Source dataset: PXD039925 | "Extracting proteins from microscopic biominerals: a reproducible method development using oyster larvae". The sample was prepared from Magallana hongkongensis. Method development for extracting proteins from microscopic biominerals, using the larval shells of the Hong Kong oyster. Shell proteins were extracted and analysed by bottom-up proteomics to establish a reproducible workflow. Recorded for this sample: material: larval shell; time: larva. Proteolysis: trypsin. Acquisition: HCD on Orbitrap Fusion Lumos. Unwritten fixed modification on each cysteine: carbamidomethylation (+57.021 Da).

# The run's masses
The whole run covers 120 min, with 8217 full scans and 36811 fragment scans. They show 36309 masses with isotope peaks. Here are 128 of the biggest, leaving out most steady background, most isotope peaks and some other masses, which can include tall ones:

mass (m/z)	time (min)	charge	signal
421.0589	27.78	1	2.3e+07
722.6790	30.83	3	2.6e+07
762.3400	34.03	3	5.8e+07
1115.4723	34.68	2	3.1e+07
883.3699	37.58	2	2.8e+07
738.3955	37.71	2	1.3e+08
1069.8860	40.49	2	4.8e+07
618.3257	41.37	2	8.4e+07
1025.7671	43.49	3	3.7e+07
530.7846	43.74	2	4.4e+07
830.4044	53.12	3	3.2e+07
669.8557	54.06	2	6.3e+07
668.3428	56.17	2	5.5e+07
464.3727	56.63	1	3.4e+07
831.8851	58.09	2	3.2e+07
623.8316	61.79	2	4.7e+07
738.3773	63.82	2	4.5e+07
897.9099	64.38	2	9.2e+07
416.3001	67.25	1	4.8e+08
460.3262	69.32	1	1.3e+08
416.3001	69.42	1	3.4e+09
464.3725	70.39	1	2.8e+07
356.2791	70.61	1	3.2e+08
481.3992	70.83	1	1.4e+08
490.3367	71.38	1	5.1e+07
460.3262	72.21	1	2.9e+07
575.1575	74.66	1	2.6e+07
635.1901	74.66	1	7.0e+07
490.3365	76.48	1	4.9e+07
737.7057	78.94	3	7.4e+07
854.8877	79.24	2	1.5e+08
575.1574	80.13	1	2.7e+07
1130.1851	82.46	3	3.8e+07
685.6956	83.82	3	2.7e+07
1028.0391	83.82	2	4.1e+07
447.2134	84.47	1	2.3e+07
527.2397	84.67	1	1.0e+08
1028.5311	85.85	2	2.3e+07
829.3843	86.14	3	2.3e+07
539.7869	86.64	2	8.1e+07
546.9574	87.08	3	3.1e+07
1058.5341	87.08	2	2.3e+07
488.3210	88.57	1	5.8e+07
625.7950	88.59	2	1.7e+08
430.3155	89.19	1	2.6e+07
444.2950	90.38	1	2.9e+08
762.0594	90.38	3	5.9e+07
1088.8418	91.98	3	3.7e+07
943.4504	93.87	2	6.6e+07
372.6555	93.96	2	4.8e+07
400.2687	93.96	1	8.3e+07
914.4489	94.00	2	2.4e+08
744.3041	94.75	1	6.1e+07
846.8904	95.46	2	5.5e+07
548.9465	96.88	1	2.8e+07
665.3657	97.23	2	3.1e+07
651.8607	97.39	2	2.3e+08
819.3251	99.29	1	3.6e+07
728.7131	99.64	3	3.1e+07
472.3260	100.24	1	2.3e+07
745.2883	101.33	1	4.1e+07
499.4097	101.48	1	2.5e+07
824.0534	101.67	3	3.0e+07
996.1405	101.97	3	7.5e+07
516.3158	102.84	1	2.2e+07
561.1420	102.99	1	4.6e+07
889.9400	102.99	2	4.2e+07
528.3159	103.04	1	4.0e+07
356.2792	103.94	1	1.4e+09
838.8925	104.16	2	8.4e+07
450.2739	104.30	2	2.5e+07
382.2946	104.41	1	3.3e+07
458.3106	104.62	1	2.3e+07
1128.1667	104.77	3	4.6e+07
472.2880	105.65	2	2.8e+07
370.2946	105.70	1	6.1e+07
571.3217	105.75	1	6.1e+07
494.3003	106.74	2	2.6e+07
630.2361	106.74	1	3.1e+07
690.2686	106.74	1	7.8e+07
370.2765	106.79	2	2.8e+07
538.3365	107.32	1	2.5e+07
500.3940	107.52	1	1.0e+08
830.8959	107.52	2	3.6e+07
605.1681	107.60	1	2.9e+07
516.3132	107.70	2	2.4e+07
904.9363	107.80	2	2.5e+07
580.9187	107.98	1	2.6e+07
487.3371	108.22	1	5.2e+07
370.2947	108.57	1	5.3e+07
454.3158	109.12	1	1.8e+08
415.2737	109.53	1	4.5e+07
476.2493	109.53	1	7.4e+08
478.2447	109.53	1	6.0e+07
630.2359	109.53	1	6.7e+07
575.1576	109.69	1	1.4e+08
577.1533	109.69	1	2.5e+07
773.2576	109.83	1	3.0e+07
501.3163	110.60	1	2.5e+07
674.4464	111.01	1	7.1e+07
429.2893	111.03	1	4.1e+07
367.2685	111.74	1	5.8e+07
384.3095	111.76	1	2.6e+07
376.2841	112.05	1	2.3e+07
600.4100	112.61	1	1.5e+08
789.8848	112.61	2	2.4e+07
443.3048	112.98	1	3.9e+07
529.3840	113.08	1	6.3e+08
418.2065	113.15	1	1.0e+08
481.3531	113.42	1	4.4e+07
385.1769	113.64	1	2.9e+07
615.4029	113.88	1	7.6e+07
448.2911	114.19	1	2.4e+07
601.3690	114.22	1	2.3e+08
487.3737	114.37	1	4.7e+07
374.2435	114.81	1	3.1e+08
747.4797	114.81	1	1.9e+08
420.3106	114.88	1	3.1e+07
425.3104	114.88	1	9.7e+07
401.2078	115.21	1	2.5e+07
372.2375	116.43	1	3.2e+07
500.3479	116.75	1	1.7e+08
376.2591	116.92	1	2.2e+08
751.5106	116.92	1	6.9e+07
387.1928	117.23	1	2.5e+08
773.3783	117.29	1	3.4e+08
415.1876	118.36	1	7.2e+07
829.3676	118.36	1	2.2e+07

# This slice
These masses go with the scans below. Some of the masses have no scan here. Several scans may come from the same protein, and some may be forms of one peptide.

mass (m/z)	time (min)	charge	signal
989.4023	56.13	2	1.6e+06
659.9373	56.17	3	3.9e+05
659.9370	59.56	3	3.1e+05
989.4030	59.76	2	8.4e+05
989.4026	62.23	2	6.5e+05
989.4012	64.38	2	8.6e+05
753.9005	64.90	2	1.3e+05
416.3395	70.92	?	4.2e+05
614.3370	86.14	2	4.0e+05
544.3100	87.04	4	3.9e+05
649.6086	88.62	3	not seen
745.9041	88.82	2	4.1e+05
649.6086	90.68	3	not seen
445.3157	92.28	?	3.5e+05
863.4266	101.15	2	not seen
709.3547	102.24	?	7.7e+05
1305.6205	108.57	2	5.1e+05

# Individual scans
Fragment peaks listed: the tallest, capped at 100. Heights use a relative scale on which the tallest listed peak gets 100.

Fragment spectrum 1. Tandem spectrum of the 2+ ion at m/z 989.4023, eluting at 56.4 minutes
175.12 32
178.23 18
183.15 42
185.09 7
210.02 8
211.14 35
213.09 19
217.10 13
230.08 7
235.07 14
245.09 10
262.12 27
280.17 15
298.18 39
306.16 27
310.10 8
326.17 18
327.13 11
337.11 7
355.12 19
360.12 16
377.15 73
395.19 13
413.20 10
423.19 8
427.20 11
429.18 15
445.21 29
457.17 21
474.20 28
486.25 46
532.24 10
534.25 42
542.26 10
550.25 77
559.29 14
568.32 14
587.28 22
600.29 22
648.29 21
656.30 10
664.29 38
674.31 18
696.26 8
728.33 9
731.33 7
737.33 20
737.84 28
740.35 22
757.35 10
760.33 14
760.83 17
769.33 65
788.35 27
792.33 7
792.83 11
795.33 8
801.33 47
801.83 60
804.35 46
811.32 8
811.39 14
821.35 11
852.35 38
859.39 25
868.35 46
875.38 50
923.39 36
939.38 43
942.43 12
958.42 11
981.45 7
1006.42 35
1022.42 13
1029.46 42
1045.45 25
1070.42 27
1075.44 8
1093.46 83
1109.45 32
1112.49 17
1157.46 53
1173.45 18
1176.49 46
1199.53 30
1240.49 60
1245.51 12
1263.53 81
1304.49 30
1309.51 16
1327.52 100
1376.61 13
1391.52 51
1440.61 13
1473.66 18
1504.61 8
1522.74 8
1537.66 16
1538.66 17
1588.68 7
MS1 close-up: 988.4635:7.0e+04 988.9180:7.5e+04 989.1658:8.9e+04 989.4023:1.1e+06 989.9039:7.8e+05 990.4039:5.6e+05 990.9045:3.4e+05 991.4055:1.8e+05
Peak annotations:
m/z 175.12: y1
m/z 245.09: b2-NH3
m/z 262.12: b2
m/z 280.17: internal PLS-H2O
m/z 298.18: internal PLS
m/z 306.16: y2
m/z 326.17: internal DPL
m/z 327.13: internal NDP
m/z 360.12: b3-NH3
m/z 377.15: b3
m/z 413.20: internal DPLS
m/z 445.21: internal PLSM[+15.9949]
m/z 457.17: b4-NH3
m/z 474.20: b4
m/z 532.24: internal PLSM[+15.9949]S
m/z 534.25: y4
m/z 559.29: a5
m/z 587.28: b5
m/z 648.29: y5
m/z 656.30: b6-H2O
m/z 674.31: b6
m/z 696.26: y12 2+
m/z 757.35: b7-CH4SO
m/z 769.33: y14-CH4SO 2+
m/z 792.33: y14-H2O 2+
m/z 792.83: y14-NH3 2+
m/z 801.33: y14 2+
m/z 801.83: y14 2+ M+1
m/z 811.32: y6
m/z 821.35: b7
m/z 868.35: y7
m/z 939.38: y8
m/z 1070.42: y9
m/z 1157.46: y10
m/z 1240.49: y11-CH4SO
m/z 1304.49: y11
m/z 1327.52: y12-CH4SO
m/z 1391.52: y12
m/z 1440.61: y13-CH4SO
m/z 1504.61: y13
m/z 1537.66: y14-CH4SO
m/z 1538.66: y14-CH4SO M+1
Assignment: FNDPLSM[+15.9949]SMAGM[+31.9898]NPMMR
Match probability: 90%
Runners-up: none
From: Uncharacterized protein (A0A8W8NVJ3, Magallana gigas)

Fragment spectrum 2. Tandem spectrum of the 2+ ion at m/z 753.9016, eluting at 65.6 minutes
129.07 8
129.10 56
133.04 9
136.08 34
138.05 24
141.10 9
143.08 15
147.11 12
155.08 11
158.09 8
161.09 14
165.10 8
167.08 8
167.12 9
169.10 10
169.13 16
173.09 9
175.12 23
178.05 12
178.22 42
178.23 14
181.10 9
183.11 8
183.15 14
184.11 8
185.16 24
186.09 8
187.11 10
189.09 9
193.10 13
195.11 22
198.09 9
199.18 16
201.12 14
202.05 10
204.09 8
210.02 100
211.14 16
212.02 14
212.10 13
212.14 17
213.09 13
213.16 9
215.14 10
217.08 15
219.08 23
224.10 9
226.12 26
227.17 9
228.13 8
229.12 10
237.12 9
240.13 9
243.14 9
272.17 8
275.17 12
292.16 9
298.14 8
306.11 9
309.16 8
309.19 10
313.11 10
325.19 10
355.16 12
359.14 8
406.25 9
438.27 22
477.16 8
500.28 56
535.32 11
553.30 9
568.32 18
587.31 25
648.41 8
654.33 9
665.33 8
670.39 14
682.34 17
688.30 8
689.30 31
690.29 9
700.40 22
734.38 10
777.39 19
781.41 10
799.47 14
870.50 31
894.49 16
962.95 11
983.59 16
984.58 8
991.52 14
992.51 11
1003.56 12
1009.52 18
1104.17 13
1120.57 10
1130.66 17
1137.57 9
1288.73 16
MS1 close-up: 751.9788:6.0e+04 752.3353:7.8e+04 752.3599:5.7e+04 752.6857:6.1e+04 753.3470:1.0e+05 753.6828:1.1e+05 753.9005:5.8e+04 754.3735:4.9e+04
Peak annotations:
m/z 129.10: y1-H2O
m/z 147.11: y1
m/z 155.08: b2-CH4SO
m/z 219.08: b2
m/z 275.17: y2
m/z 306.11: b3
m/z 359.14: b4-H2O
m/z 500.28: y4
m/z 587.31: y5
m/z 700.40: y6
m/z 799.47: y7
m/z 870.50: y8
m/z 983.59: y9
m/z 1130.66: y10
m/z 1288.73: y12
Assignment: AM[+15.9949]SAFLAVLSPQQK
Match probability: 99%
Runners-up: none
From: Uncharacterized protein (A0A8W8NVJ3, Magallana gigas)

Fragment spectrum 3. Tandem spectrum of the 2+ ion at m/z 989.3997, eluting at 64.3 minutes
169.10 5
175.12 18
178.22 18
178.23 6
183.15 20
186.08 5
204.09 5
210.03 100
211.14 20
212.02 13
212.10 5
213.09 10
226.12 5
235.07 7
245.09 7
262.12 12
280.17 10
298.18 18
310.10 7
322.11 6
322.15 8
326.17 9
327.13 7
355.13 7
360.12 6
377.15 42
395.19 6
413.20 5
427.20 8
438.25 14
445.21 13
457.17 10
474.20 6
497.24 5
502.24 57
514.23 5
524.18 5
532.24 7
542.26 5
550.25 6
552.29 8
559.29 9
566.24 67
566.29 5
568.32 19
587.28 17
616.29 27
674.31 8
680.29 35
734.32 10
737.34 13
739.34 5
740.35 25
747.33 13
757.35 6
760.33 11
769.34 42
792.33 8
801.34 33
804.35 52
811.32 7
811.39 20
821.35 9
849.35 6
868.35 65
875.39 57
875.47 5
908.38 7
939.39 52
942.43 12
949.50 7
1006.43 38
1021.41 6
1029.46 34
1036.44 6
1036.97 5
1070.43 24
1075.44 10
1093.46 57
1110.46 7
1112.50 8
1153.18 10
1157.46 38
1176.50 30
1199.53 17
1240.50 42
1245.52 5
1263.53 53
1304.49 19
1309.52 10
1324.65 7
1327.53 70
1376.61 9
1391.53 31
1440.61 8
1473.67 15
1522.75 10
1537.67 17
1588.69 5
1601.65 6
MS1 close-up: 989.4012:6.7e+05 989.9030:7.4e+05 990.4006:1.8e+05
Peak annotations:
m/z 175.12: y1
m/z 245.09: b2-NH3
m/z 262.12: b2
m/z 280.17: internal PLS-H2O
m/z 298.18: internal PLS
m/z 322.11: internal SM[+15.9949]S
m/z 326.17: internal DPL
m/z 327.13: internal NDP
m/z 360.12: b3-NH3
m/z 377.15: b3
m/z 413.20: internal DPLS
m/z 445.21: internal PLSM[+15.9949]
m/z 457.17: b4-NH3
m/z 474.20: b4
m/z 532.24: internal PLSM[+15.9949]S
m/z 559.29: a5
m/z 566.24: y4
m/z 587.28: b5
m/z 674.31: b6
m/z 680.29: y5
m/z 757.35: b7-CH4SO
m/z 769.34: y14-CH4SO 2+
m/z 792.33: y14-H2O 2+
m/z 801.34: y14 2+
m/z 811.32: y6
m/z 821.35: b7
m/z 868.35: y7
m/z 908.38: b8
m/z 939.39: y8
m/z 1021.41: b9-H2O
m/z 1070.43: y9
m/z 1110.46: b10
m/z 1157.46: y10
m/z 1240.50: y11-CH4SO
m/z 1304.49: y11
m/z 1327.53: y12-CH4SO
m/z 1391.53: y12
m/z 1440.61: y13-CH4SO
m/z 1537.67: y14-CH4SO
m/z 1601.65: y14
Assignment: FNDPLSM[+15.9949]SMAGMNPMM[+31.9898]R
Match probability: 45%
Runners-up: FNDPLSM[+15.9949]SMAGMNPM[+31.9898]MR (45%)
From: Uncharacterized protein (A0A8W8NVJ3, Magallana gigas)

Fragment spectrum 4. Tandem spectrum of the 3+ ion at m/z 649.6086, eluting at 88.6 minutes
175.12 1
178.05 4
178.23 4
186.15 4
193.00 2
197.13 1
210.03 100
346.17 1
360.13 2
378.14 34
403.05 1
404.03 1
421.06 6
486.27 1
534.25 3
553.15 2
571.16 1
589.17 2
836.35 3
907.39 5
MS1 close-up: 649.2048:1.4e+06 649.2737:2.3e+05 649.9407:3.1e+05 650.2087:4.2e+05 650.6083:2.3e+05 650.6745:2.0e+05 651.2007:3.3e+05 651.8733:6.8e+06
Peak annotations:
m/z 175.12: y1
m/z 534.25: y4
m/z 836.35: y7
m/z 907.39: y8
Assignment: FNDPLSMSM[+15.9949]AGMNPMMR at M+1
Match probability: 45%
Runners-up: FNDPLSM[+15.9949]SMAGMNPMMR at M+1 (40%)
From: Uncharacterized protein (A0A8W8NVJ3, Magallana gigas)

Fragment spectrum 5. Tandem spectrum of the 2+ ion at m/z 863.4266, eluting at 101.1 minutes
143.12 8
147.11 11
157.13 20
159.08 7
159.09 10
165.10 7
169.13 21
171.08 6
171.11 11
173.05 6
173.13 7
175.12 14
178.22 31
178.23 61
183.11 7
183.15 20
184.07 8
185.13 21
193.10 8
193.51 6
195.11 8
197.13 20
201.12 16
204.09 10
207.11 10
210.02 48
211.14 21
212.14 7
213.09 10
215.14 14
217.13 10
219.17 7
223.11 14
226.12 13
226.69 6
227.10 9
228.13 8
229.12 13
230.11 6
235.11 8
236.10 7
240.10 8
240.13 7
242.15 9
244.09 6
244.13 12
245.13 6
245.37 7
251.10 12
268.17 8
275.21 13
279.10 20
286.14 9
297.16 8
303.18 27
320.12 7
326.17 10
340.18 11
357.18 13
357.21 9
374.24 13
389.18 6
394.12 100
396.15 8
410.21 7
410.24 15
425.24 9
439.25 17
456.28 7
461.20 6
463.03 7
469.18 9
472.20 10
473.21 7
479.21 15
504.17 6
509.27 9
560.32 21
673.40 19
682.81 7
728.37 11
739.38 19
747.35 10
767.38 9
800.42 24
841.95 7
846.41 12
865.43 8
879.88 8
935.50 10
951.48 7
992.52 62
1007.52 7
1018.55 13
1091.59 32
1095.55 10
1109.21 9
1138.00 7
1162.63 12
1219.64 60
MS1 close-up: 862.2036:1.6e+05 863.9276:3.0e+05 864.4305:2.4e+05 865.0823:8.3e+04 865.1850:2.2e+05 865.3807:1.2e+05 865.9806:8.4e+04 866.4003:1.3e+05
Peak annotations:
m/z 147.11: y1
m/z 159.09: imm(W)
m/z 228.13: internal GAV
m/z 242.15: internal IGA
m/z 251.10: a2
m/z 279.10: b2
m/z 286.14: internal DIG
m/z 320.12: internal GFD
m/z 357.18: internal DIGA
m/z 357.21: y3-NH3
m/z 374.24: y3
m/z 394.12: b3
m/z 560.32: y4
m/z 673.40: y5
m/z 935.50: y7
m/z 992.52: y8
m/z 1091.59: y9
m/z 1162.63: y10
m/z 1219.64: y11
Assignment: YDDIGAVGFDLWQVK
Match probability: 99%
Runners-up: none
From: Calreticulin (A0A8W8KPL5, Magallana gigas)

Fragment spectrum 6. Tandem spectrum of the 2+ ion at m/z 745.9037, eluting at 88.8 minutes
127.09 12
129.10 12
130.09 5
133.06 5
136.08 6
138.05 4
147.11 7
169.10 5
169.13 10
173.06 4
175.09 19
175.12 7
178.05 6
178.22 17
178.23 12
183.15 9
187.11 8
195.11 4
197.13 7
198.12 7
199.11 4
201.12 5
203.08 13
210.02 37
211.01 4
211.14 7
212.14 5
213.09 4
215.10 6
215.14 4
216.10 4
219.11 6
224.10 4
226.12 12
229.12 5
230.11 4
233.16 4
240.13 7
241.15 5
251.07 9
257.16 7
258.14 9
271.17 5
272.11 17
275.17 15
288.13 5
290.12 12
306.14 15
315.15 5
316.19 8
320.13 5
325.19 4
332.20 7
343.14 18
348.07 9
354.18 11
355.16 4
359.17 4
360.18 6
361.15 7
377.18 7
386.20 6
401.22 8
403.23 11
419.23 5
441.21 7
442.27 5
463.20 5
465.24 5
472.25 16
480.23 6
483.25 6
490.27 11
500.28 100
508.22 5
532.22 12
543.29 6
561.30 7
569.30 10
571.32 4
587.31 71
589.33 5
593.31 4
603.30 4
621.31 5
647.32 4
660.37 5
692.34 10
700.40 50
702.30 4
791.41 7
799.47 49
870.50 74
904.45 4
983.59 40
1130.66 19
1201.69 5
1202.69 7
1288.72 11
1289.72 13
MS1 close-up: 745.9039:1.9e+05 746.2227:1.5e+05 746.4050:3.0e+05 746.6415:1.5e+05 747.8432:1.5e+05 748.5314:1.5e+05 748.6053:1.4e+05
Against scan 2, this peptide measures about 16.00 Da lighter. The peaks in common include that scan's y4, y5, y6, y7, y8, y9, y10 and y12. Moved by the same mass: that scan's b2 to 203.08, b3 to 290.12.
Peak annotations:
m/z 129.10: y1-H2O
m/z 130.09: y1-NH3
m/z 147.11: y1
m/z 175.09: a2
m/z 198.12: internal PQ-CO
m/z 201.12: internal LS
m/z 203.08: b2
m/z 219.11: internal AF
m/z 226.12: internal PQ
m/z 257.16: y2-H2O
m/z 258.14: y2-NH3
m/z 272.11: b3-H2O
m/z 275.17: y2
m/z 288.13: internal SAF-H2O
m/z 290.12: b3
m/z 306.14: internal SAF
m/z 332.20: internal AFL
m/z 343.14: b4-H2O
m/z 354.18: internal PQQ
m/z 361.15: b4
m/z 386.20: y3-NH3
m/z 403.23: y3
m/z 419.23: internal SAFL
m/z 441.21: internal SPQQ
m/z 480.23: a5
m/z 483.25: y4-NH3
m/z 500.28: y4
m/z 508.22: b5
m/z 569.30: y5-H2O
m/z 587.31: y5
m/z 603.30: b6-H2O
m/z 692.34: b7
m/z 700.40: y6
m/z 791.41: b8
m/z 799.47: y7
m/z 870.50: y8
m/z 983.59: y9
m/z 1130.66: y10
m/z 1201.69: y11
m/z 1202.69: y11 M+1
m/z 1288.72: y12
m/z 1289.72: y12 M+1
Assignment: AMSAFLAVLSPQQK
Match probability: 99%
Runners-up: none
From: Uncharacterized protein (A0A8W8NVJ3, Magallana gigas)

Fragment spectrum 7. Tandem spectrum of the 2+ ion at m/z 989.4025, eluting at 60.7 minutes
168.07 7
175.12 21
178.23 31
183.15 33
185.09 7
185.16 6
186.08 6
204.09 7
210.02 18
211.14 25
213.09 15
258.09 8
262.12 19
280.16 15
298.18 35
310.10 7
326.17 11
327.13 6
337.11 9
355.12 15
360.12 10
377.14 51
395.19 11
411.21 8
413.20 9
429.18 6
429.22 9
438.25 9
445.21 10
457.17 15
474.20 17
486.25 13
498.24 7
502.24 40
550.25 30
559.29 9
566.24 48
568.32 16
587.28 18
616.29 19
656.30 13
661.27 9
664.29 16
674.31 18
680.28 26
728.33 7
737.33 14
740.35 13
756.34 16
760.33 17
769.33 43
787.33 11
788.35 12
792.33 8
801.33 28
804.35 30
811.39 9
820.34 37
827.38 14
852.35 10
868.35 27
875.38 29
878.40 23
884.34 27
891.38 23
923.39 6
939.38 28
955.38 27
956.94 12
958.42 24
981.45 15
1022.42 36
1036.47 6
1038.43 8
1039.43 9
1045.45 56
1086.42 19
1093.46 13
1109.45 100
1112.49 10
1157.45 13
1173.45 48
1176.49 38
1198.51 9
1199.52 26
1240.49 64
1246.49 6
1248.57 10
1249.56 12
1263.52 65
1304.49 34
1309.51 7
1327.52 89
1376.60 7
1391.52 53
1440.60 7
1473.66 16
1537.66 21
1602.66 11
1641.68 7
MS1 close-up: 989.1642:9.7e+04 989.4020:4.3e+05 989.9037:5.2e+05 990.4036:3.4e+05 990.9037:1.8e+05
Peak annotations:
m/z 175.12: y1
m/z 262.12: b2
m/z 280.16: internal PLS-H2O
m/z 298.18: internal PLS
m/z 326.17: internal DPL
m/z 327.13: internal NDP
m/z 360.12: b3-NH3
m/z 377.14: b3
m/z 413.20: internal DPLS
m/z 429.22: internal PLSM
m/z 457.17: b4-NH3
m/z 474.20: b4
m/z 559.29: a5
m/z 566.24: y4
m/z 587.28: b5
m/z 656.30: b6-H2O
m/z 674.31: b6
m/z 680.28: y5
m/z 769.33: y14-CH4SO 2+
m/z 787.33: b7-H2O
m/z 792.33: y14-H2O 2+
m/z 801.33: y14 2+
m/z 868.35: y7
m/z 939.38: y8
m/z 1022.42: y9-CH4SO
m/z 1039.43: b9
m/z 1086.42: y9
m/z 1109.45: y10-CH4SO
m/z 1173.45: y10
m/z 1240.49: y11-CH4SO
m/z 1304.49: y11
m/z 1327.52: y12-CH4SO
m/z 1391.52: y12
m/z 1440.60: y13-CH4SO
m/z 1537.66: y14-CH4SO
Assignment: FNDPLSMSM[+15.9949]AGMNPMM[+31.9898]R
Match probability: 35%
Runners-up: FNDPLSMSM[+15.9949]AGMNPM[+31.9898]MR (35%); FNDPLSMSMAGM[+15.9949]NPM[+31.9898]MR (15%)
From: Uncharacterized protein (A0A8W8NVJ3, Magallana gigas)

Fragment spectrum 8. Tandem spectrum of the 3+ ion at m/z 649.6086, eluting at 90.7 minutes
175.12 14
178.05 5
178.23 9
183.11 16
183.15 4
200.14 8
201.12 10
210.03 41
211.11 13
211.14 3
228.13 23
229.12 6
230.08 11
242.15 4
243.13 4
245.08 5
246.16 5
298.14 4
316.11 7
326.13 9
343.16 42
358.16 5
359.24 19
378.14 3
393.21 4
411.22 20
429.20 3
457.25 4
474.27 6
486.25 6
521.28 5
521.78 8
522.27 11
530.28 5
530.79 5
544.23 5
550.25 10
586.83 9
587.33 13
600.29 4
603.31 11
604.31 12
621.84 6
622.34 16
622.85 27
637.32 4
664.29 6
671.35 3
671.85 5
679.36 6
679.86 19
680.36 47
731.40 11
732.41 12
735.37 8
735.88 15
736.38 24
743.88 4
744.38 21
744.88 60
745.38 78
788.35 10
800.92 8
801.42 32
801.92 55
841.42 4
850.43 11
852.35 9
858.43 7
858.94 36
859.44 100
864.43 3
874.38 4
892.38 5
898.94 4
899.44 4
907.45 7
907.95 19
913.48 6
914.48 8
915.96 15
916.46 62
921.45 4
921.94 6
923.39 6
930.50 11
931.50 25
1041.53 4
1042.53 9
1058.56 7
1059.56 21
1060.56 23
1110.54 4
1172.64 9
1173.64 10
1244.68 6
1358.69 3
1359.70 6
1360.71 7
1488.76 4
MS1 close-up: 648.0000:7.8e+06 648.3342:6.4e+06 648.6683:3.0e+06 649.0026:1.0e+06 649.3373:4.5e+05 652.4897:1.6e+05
Peak annotations:
m/z 175.12: y1
m/z 486.25: y4-CH4SO
m/z 550.25: y4
m/z 600.29: y5-CH4SO
m/z 664.29: y5
m/z 788.35: y7-CH4SO
m/z 852.35: y7
m/z 874.38: b8-H2O
m/z 892.38: b8
m/z 923.39: y8
Assignment: FNDPLSMSMAGMNPM[+15.9949]MR at M+1
Match probability: 30%
Runners-up: FNDPLSMSMAGMNPMM[+15.9949]R at M+1 (25%)
From: Uncharacterized protein (A0A8W8NVJ3, Magallana gigas), if the peptide is right

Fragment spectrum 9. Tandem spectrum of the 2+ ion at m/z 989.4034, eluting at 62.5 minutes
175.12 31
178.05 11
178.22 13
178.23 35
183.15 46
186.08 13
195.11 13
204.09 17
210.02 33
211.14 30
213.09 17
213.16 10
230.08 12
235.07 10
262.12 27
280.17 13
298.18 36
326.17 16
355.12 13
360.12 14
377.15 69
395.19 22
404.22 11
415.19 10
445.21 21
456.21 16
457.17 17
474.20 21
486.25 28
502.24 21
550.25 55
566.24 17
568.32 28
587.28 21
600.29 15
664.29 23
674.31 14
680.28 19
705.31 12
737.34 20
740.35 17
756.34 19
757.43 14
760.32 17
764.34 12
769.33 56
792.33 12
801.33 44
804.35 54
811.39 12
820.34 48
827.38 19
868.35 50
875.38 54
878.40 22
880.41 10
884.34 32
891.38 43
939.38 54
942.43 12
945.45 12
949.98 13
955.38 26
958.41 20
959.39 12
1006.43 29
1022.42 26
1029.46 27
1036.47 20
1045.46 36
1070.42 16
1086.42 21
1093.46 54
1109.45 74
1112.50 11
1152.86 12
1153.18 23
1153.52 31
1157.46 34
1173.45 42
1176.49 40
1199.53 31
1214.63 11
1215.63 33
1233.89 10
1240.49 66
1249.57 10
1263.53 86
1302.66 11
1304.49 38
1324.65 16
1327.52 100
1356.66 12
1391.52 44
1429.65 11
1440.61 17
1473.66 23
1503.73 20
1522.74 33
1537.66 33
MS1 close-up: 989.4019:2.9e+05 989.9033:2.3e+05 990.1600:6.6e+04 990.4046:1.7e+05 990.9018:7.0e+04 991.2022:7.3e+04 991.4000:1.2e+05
Peak annotations:
m/z 175.12: y1
m/z 262.12: b2
m/z 280.17: internal PLS-H2O
m/z 298.18: internal PLS
m/z 326.17: internal DPL
m/z 360.12: b3-NH3
m/z 377.15: b3
m/z 457.17: b4-NH3
m/z 474.20: b4
m/z 566.24: y4
m/z 587.28: b5
m/z 674.31: b6
m/z 680.28: y5
m/z 769.33: y14-CH4SO 2+
m/z 792.33: y14-H2O 2+
m/z 801.33: y14 2+
m/z 868.35: y7
m/z 939.38: y8
m/z 1022.42: y9-CH4SO
m/z 1086.42: y9
m/z 1109.45: y10-CH4SO
m/z 1173.45: y10
m/z 1240.49: y11-CH4SO
m/z 1304.49: y11
m/z 1327.52: y12-CH4SO
m/z 1391.52: y12
m/z 1440.61: y13-CH4SO
m/z 1537.66: y14-CH4SO
Assignment: FNDPLSMSM[+15.9949]AGMNPM[+31.9898]MR
Match probability: 40%
Runners-up: FNDPLSMSM[+15.9949]AGMNPMM[+31.9898]R (40%)
From: Uncharacterized protein (A0A8W8NVJ3, Magallana gigas), if the peptide is right

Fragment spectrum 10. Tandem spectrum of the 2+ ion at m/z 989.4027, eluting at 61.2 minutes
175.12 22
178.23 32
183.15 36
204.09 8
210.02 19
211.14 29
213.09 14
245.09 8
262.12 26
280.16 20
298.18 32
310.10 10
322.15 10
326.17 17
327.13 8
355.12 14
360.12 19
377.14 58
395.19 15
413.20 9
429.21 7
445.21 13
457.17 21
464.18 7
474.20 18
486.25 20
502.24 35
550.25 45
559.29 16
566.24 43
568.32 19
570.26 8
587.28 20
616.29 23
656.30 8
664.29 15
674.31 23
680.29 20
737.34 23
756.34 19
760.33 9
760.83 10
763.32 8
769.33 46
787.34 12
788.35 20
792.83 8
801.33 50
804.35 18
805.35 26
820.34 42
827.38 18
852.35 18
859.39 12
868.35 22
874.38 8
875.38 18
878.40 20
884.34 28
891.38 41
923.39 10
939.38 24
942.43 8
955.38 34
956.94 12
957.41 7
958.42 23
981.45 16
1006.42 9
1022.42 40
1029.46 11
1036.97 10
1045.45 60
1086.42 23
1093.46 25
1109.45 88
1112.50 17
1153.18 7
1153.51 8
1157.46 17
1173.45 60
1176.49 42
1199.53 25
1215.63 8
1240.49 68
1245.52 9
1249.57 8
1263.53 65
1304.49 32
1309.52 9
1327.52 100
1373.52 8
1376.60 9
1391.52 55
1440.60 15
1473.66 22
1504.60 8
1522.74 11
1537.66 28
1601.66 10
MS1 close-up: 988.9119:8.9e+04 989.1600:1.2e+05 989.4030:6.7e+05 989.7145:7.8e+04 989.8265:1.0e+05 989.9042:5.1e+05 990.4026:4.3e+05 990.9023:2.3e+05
The same precursor as scan 1, but 5 min later. A modification may sit on another residue here, which would move the fragments between the two sites. The peaks in common include scan 1's b4, b5, b6, y1, y11, y12, y13 and y14 2+.
Peak annotations:
m/z 175.12: y1
m/z 245.09: b2-NH3
m/z 262.12: b2
m/z 280.16: internal PLS-H2O
m/z 298.18: internal PLS
m/z 322.15: y2
m/z 326.17: internal DPL
m/z 327.13: internal NDP
m/z 360.12: b3-NH3
m/z 377.14: b3
m/z 413.20: internal DPLS
m/z 429.21: internal PLSM
m/z 457.17: b4-NH3
m/z 474.20: b4
m/z 486.25: y4-CH4SO
m/z 550.25: y4
m/z 559.29: a5
m/z 570.26: b5-NH3
m/z 587.28: b5
m/z 656.30: b6-H2O
m/z 664.29: y5
m/z 674.31: b6
m/z 763.32: y6-CH4SO
m/z 769.33: y14-CH4SO 2+
m/z 787.34: b7-H2O
m/z 792.83: y14-NH3 2+
m/z 801.33: y14 2+
m/z 805.35: b7
m/z 820.34: y7-CH4SO
m/z 874.38: b8-H2O
m/z 884.34: y7
m/z 891.38: y8-CH4SO
m/z 955.38: y8
m/z 1022.42: y9-CH4SO
m/z 1086.42: y9
m/z 1109.45: y10-CH4SO
m/z 1173.45: y10
m/z 1240.49: y11-CH4SO
m/z 1304.49: y11
m/z 1327.52: y12-CH4SO
m/z 1373.52: y12-H2O
m/z 1391.52: y12
m/z 1440.60: y13-CH4SO
m/z 1504.60: y13
m/z 1537.66: y14-CH4SO
m/z 1601.66: y14
Assignment: FNDPLSMSMAGM[+31.9898]NPMM[+15.9949]R
Match probability: 60%
Runners-up: FNDPLSMSM[+31.9898]AGMNPMM[+15.9949]R (20%); FNDPLSMSMAGM[+31.9898]NPM[+15.9949]MR (10%)
From: Uncharacterized protein (A0A8W8NVJ3, Magallana gigas)

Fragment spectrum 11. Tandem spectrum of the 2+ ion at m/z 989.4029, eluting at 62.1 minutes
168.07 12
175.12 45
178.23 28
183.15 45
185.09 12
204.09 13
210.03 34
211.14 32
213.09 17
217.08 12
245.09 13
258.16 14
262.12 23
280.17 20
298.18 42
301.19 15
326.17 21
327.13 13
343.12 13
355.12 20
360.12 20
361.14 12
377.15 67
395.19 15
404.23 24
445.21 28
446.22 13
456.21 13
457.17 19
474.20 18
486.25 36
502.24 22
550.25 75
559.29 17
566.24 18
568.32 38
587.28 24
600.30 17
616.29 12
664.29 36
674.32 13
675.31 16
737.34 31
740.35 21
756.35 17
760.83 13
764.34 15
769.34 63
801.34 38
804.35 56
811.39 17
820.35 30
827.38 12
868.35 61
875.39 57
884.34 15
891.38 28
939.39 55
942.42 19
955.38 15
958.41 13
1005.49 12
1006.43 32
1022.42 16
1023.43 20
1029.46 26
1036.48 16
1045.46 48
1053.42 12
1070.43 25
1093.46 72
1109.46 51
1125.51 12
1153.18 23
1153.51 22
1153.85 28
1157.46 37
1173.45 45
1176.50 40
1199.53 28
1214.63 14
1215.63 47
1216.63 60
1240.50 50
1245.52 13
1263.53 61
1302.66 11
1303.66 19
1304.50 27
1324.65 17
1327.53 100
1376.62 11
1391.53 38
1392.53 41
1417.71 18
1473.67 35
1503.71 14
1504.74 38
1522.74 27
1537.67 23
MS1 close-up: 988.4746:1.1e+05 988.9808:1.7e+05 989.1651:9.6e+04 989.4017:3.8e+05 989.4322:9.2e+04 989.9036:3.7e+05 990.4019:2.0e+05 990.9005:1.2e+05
Peak annotations:
m/z 175.12: y1
m/z 245.09: b2-NH3
m/z 258.16: y2-CH4SO
m/z 262.12: b2
m/z 360.12: b3-NH3
m/z 377.15: b3
m/z 457.17: b4-NH3
m/z 474.20: b4
m/z 486.25: y4-CH4SO
m/z 550.25: y4
m/z 559.29: a5
m/z 587.28: b5
m/z 600.30: y5-CH4SO
m/z 664.29: y5
m/z 674.32: b6
m/z 769.34: y14-CH4SO 2+
m/z 801.34: y14 2+
m/z 820.35: y7-CH4SO
m/z 884.34: y7
m/z 891.38: y8-CH4SO
m/z 955.38: y8
m/z 1022.42: y9-CH4SO
m/z 1023.43: b9
m/z 1109.46: y10-CH4SO
m/z 1173.45: y10
m/z 1240.50: y11-CH4SO
m/z 1304.50: y11
m/z 1327.53: y12-CH4SO
m/z 1391.53: y12
m/z 1392.53: y12 M+1
m/z 1537.67: y14-CH4SO
Assignment: FNDPLSMSMAGM[+31.9898]NPMM[+15.9949]R
Match probability: 45%
Runners-up: FNDPLSMSMAGM[+31.9898]NPM[+15.9949]MR (40%)
From: Uncharacterized protein (A0A8W8NVJ3, Magallana gigas)

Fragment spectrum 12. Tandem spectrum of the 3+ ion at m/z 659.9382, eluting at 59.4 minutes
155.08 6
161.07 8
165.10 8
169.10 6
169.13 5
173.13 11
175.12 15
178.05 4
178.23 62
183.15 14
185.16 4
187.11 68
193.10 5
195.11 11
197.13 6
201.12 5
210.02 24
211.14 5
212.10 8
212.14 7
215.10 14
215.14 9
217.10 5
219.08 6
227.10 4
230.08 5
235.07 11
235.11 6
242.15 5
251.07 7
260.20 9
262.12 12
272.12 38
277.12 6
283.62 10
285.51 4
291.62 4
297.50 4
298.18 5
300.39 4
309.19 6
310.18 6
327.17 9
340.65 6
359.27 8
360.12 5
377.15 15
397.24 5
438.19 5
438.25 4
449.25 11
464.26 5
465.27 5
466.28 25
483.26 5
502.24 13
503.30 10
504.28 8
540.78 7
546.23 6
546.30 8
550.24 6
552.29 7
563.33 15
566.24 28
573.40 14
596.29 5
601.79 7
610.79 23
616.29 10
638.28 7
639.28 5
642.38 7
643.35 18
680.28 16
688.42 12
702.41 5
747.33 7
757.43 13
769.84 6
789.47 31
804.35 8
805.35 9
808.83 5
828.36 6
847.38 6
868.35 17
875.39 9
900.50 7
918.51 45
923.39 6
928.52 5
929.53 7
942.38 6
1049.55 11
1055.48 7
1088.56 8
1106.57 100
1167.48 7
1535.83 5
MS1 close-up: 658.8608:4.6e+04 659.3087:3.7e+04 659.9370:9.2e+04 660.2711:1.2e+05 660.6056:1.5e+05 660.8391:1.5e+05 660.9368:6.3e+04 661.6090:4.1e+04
Peak annotations:
m/z 175.12: y1
m/z 262.12: b2
m/z 283.62: y4 2+
m/z 340.65: y5 2+
m/z 360.12: b3-NH3
m/z 377.15: b3
m/z 566.24: y4
m/z 680.28: y5
m/z 805.35: b7
m/z 868.35: y7
m/z 1167.48: b11
Assignment: FNDPLSMSM[+15.9949]AGMNPM[+31.9898]MR
Match probability: 20%
Runners-up: FNDPLSMSM[+15.9949]AGMNPMM[+31.9898]R (15%)
From: Uncharacterized protein (A0A8W8NVJ3, Magallana gigas), if the peptide is right

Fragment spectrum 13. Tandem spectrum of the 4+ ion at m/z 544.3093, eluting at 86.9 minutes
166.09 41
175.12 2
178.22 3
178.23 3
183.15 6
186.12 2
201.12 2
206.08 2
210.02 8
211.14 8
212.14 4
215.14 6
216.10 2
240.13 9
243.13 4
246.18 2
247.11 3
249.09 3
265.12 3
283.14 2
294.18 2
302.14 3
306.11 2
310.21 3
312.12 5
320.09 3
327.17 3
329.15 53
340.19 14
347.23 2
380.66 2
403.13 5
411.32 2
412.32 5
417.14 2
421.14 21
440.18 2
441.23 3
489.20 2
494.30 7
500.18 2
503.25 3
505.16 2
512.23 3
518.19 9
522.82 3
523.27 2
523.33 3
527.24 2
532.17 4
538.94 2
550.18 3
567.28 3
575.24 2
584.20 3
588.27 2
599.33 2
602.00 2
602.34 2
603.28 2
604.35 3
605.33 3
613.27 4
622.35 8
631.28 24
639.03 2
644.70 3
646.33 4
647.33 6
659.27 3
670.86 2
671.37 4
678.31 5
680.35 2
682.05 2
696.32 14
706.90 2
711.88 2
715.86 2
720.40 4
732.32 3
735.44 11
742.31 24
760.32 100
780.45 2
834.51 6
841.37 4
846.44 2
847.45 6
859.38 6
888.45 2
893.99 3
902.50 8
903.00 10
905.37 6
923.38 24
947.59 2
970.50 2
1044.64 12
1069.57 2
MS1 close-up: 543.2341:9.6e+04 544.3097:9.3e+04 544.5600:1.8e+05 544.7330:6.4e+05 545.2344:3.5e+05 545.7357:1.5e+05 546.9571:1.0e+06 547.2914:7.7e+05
Peak annotations:
m/z 215.14: a2
m/z 243.13: b2
m/z 246.18: y2
m/z 347.23: y3
m/z 494.30: y4
m/z 522.82: y9 2+
m/z 523.33: y9 2+ M+1
m/z 602.00: y16 3+
m/z 602.34: y16 3+ M+1
m/z 604.35: y5-H2O
m/z 605.33: y5-NH3
m/z 622.35: y5
m/z 644.70: y17 3+
m/z 670.86: b12 2+
m/z 711.88: b13-NH3 2+
m/z 720.40: b13 2+
m/z 735.44: y6
m/z 780.45: y14 2+
m/z 834.51: y7
m/z 893.99: y16-NH3 2+
m/z 902.50: y16 2+
m/z 903.00: y16 2+ M+1
m/z 947.59: y8
m/z 1044.64: y9
Assignment: LEKPFSNEGKPLVIQFTVK
Match probability: 90%
Runners-up: none
From: Calreticulin (A0A8W8KPL5, Magallana gigas)
Likely interfering peptide: TM[+15.9949]GDPLEYF [z=2] - y1 166.09, b2 249.09, b3 306.11, y2 329.15, b4 421.14, b5 518.19, b6 631.28, b7 760.32, b8 923.38

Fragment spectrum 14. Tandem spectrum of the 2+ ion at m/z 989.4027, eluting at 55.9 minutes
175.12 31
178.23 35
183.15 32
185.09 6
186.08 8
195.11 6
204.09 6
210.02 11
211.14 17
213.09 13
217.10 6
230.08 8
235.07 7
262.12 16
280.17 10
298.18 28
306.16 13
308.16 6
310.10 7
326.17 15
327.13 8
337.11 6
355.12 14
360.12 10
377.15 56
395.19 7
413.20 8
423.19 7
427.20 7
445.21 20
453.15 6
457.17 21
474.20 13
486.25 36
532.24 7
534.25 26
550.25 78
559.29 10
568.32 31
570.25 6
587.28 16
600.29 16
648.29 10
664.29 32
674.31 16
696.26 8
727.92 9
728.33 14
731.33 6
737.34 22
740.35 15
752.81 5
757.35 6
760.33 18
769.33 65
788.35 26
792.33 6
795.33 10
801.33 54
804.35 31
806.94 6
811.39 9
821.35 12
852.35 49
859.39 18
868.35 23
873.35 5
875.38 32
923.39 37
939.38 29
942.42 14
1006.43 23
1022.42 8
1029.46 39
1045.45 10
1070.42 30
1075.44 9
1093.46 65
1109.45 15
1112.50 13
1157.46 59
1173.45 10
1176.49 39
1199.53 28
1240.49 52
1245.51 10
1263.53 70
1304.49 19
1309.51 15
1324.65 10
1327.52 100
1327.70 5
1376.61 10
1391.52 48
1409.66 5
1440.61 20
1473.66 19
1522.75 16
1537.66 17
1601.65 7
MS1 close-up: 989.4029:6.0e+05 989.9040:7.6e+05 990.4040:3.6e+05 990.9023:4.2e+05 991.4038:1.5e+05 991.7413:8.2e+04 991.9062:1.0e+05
The same precursor as scan 1 and at about the same time. The peaks in common include scan 1's y7, y8, y9, y10, y11, y12, y12 2+ and y14 2+.
Peak annotations:
m/z 175.12: y1
m/z 262.12: b2
m/z 280.17: internal PLS-H2O
m/z 298.18: internal PLS
m/z 306.16: y2
m/z 326.17: internal DPL
m/z 327.13: internal NDP
m/z 360.12: b3-NH3
m/z 377.15: b3
m/z 413.20: internal DPLS
m/z 445.21: internal PLSM[+15.9949]
m/z 453.15: internal SM[+15.9949]SM
m/z 457.17: b4-NH3
m/z 474.20: b4
m/z 532.24: internal PLSM[+15.9949]S
m/z 534.25: y4
m/z 559.29: a5
m/z 570.25: b5-NH3
m/z 587.28: b5
m/z 648.29: y5
m/z 674.31: b6
m/z 696.26: y12 2+
m/z 752.81: y13 2+
m/z 757.35: b7-CH4SO
m/z 769.33: y14-CH4SO 2+
m/z 792.33: y14-H2O 2+
m/z 801.33: y14 2+
m/z 821.35: b7
m/z 868.35: y7
m/z 939.38: y8
m/z 1070.42: y9
m/z 1157.46: y10
m/z 1240.49: y11-CH4SO
m/z 1304.49: y11
m/z 1327.52: y12-CH4SO
m/z 1391.52: y12
m/z 1440.61: y13-CH4SO
m/z 1537.66: y14-CH4SO
m/z 1601.65: y14
Assignment: FNDPLSM[+15.9949]SMAGM[+31.9898]NPMMR
Match probability: 90%
Runners-up: none
From: Uncharacterized protein (A0A8W8NVJ3, Magallana gigas)

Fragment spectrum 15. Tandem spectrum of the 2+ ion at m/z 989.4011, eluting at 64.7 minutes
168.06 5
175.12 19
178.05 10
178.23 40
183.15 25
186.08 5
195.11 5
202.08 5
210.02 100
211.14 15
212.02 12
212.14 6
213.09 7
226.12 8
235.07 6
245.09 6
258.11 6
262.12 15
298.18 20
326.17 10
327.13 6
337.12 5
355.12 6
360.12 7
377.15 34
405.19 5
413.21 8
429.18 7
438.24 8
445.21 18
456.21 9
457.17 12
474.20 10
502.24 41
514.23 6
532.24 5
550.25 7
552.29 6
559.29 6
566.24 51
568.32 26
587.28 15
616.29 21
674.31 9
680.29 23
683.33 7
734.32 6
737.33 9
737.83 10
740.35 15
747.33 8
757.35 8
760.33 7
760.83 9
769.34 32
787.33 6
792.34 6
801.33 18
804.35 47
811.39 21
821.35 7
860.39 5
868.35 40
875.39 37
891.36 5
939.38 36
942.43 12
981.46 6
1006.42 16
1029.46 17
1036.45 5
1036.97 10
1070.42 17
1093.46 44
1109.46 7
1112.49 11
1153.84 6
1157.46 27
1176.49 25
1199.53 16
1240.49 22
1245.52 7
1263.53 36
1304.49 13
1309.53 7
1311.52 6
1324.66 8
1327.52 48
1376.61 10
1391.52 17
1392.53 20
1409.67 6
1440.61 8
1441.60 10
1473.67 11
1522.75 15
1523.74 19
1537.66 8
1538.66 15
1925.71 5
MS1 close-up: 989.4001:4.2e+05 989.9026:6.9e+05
Peak annotations:
m/z 175.12: y1
m/z 245.09: b2-NH3
m/z 262.12: b2
m/z 298.18: internal PLS
m/z 326.17: internal DPL
m/z 327.13: internal NDP
m/z 360.12: b3-NH3
m/z 377.15: b3
m/z 413.21: internal DPLS
m/z 445.21: internal PLSM[+15.9949]
m/z 457.17: b4-NH3
m/z 474.20: b4
m/z 532.24: internal PLSM[+15.9949]S
m/z 559.29: a5
m/z 566.24: y4
m/z 587.28: b5
m/z 674.31: b6
m/z 680.29: y5
m/z 757.35: b7-CH4SO
m/z 769.34: y14-CH4SO 2+
m/z 792.34: y14-H2O 2+
m/z 801.33: y14 2+
m/z 821.35: b7
m/z 868.35: y7
m/z 891.36: b8-NH3
m/z 939.38: y8
m/z 1070.42: y9
m/z 1157.46: y10
m/z 1240.49: y11-CH4SO
m/z 1304.49: y11
m/z 1327.52: y12-CH4SO
m/z 1391.52: y12
m/z 1392.53: y12 M+1
m/z 1440.61: y13-CH4SO
m/z 1537.66: y14-CH4SO
m/z 1538.66: y14-CH4SO M+1
Assignment: FNDPLSM[+15.9949]SMAGMNPMM[+31.9898]R
Match probability: 45%
Runners-up: FNDPLSM[+15.9949]SMAGMNPM[+31.9898]MR (45%)
From: Uncharacterized protein (A0A8W8NVJ3, Magallana gigas)

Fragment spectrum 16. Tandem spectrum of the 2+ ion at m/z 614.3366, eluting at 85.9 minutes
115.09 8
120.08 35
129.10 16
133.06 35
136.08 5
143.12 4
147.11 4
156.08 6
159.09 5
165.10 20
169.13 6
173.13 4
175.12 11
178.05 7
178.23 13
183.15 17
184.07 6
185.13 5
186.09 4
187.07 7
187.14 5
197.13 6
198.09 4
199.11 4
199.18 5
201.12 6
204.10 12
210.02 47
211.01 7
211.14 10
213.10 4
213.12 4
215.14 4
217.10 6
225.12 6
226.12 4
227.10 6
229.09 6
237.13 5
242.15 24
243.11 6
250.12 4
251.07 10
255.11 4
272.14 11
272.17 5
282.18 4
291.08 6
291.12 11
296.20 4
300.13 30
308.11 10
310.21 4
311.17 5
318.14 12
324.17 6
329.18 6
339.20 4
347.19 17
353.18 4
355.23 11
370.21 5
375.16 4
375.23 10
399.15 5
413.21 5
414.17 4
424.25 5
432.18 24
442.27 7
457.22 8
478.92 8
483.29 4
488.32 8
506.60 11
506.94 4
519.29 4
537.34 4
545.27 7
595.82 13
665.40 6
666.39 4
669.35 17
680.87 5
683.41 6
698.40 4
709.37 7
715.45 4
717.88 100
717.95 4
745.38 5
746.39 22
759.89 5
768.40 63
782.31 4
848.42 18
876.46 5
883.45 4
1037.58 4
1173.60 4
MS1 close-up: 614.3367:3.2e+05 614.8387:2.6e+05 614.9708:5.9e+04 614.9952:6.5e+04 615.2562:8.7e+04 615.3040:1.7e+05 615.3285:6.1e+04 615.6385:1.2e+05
Peak annotations:
m/z 133.06: y1
m/z 186.09: y2-H2O
m/z 187.07: y2-NH3
m/z 204.10: y2
m/z 225.12: b2-NH3
m/z 242.15: b2
m/z 243.11: y3-H2O
m/z 300.13: y4-H2O
m/z 318.14: y4
m/z 355.23: b3
m/z 375.16: y5
m/z 432.18: y6
m/z 483.29: b4
m/z 545.27: y7
m/z 665.40: b6-H2O
m/z 683.41: b6
m/z 745.38: y9
Assignment: LQLQSLLGGGGAN
Match probability: 99%
Runners-up: none
From: Uncharacterized protein (A0A8W8NVJ3, Magallana gigas)

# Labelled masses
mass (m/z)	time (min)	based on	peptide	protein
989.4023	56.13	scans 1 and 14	FNDPLSM[+15.9949]SMAGM[+31.9898]NPMMR	Uncharacterized protein (A0A8W8NVJ3)
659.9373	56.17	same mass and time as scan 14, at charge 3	FNDPLSM[+15.9949]SMAGM[+31.9898]NPMMR	Uncharacterized protein (A0A8W8NVJ3)
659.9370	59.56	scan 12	FNDPLSMSM[+15.9949]AGMNPM[+31.9898]MR (only a guess)	Uncharacterized protein (A0A8W8NVJ3), if the peptide is right
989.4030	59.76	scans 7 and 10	FNDPLSMSMAGM[+31.9898]NPMM[+15.9949]R (site uncertain)	Uncharacterized protein (A0A8W8NVJ3)
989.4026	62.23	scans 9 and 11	FNDPLSMSMAGM[+31.9898]NPMM[+15.9949]R (site uncertain)	Uncharacterized protein (A0A8W8NVJ3)
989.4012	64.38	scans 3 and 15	FNDPLSM[+15.9949]SMAGMNPMM[+31.9898]R (site uncertain)	Uncharacterized protein (A0A8W8NVJ3)
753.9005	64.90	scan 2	AM[+15.9949]SAFLAVLSPQQK	Uncharacterized protein (A0A8W8NVJ3)
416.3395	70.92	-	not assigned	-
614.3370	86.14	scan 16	LQLQSLLGGGGAN	Uncharacterized protein (A0A8W8NVJ3)
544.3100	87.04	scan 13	LEKPFSNEGKPLVIQFTVK	Calreticulin (A0A8W8KPL5)
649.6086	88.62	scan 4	FNDPLSMSM[+15.9949]AGMNPMMR at M+1 (site uncertain)	Uncharacterized protein (A0A8W8NVJ3)
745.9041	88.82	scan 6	AMSAFLAVLSPQQK	Uncharacterized protein (A0A8W8NVJ3)
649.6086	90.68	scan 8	FNDPLSMSMAGMNPM[+15.9949]MR at M+1 (only a guess)	Uncharacterized protein (A0A8W8NVJ3), if the peptide is right
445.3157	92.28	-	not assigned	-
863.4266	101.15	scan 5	YDDIGAVGFDLWQVK	Calreticulin (A0A8W8KPL5)
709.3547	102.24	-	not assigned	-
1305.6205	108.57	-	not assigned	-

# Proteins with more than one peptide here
- Scans 1, 2, 3, 4, 6, 7, 10, 11, 14, 15 and 16: 3 peptides of Uncharacterized protein (A0A8W8NVJ3, Magallana gigas). These scans cover residues 89-115 and 212-228 of its 876 residues. Scans 8, 9 and 12 may belong here too.
- Scans 5 and 13: 2 peptides of Calreticulin (A0A8W8KPL5, Magallana gigas). These scans cover residues 108-126 and 336-350 of its 442 residues.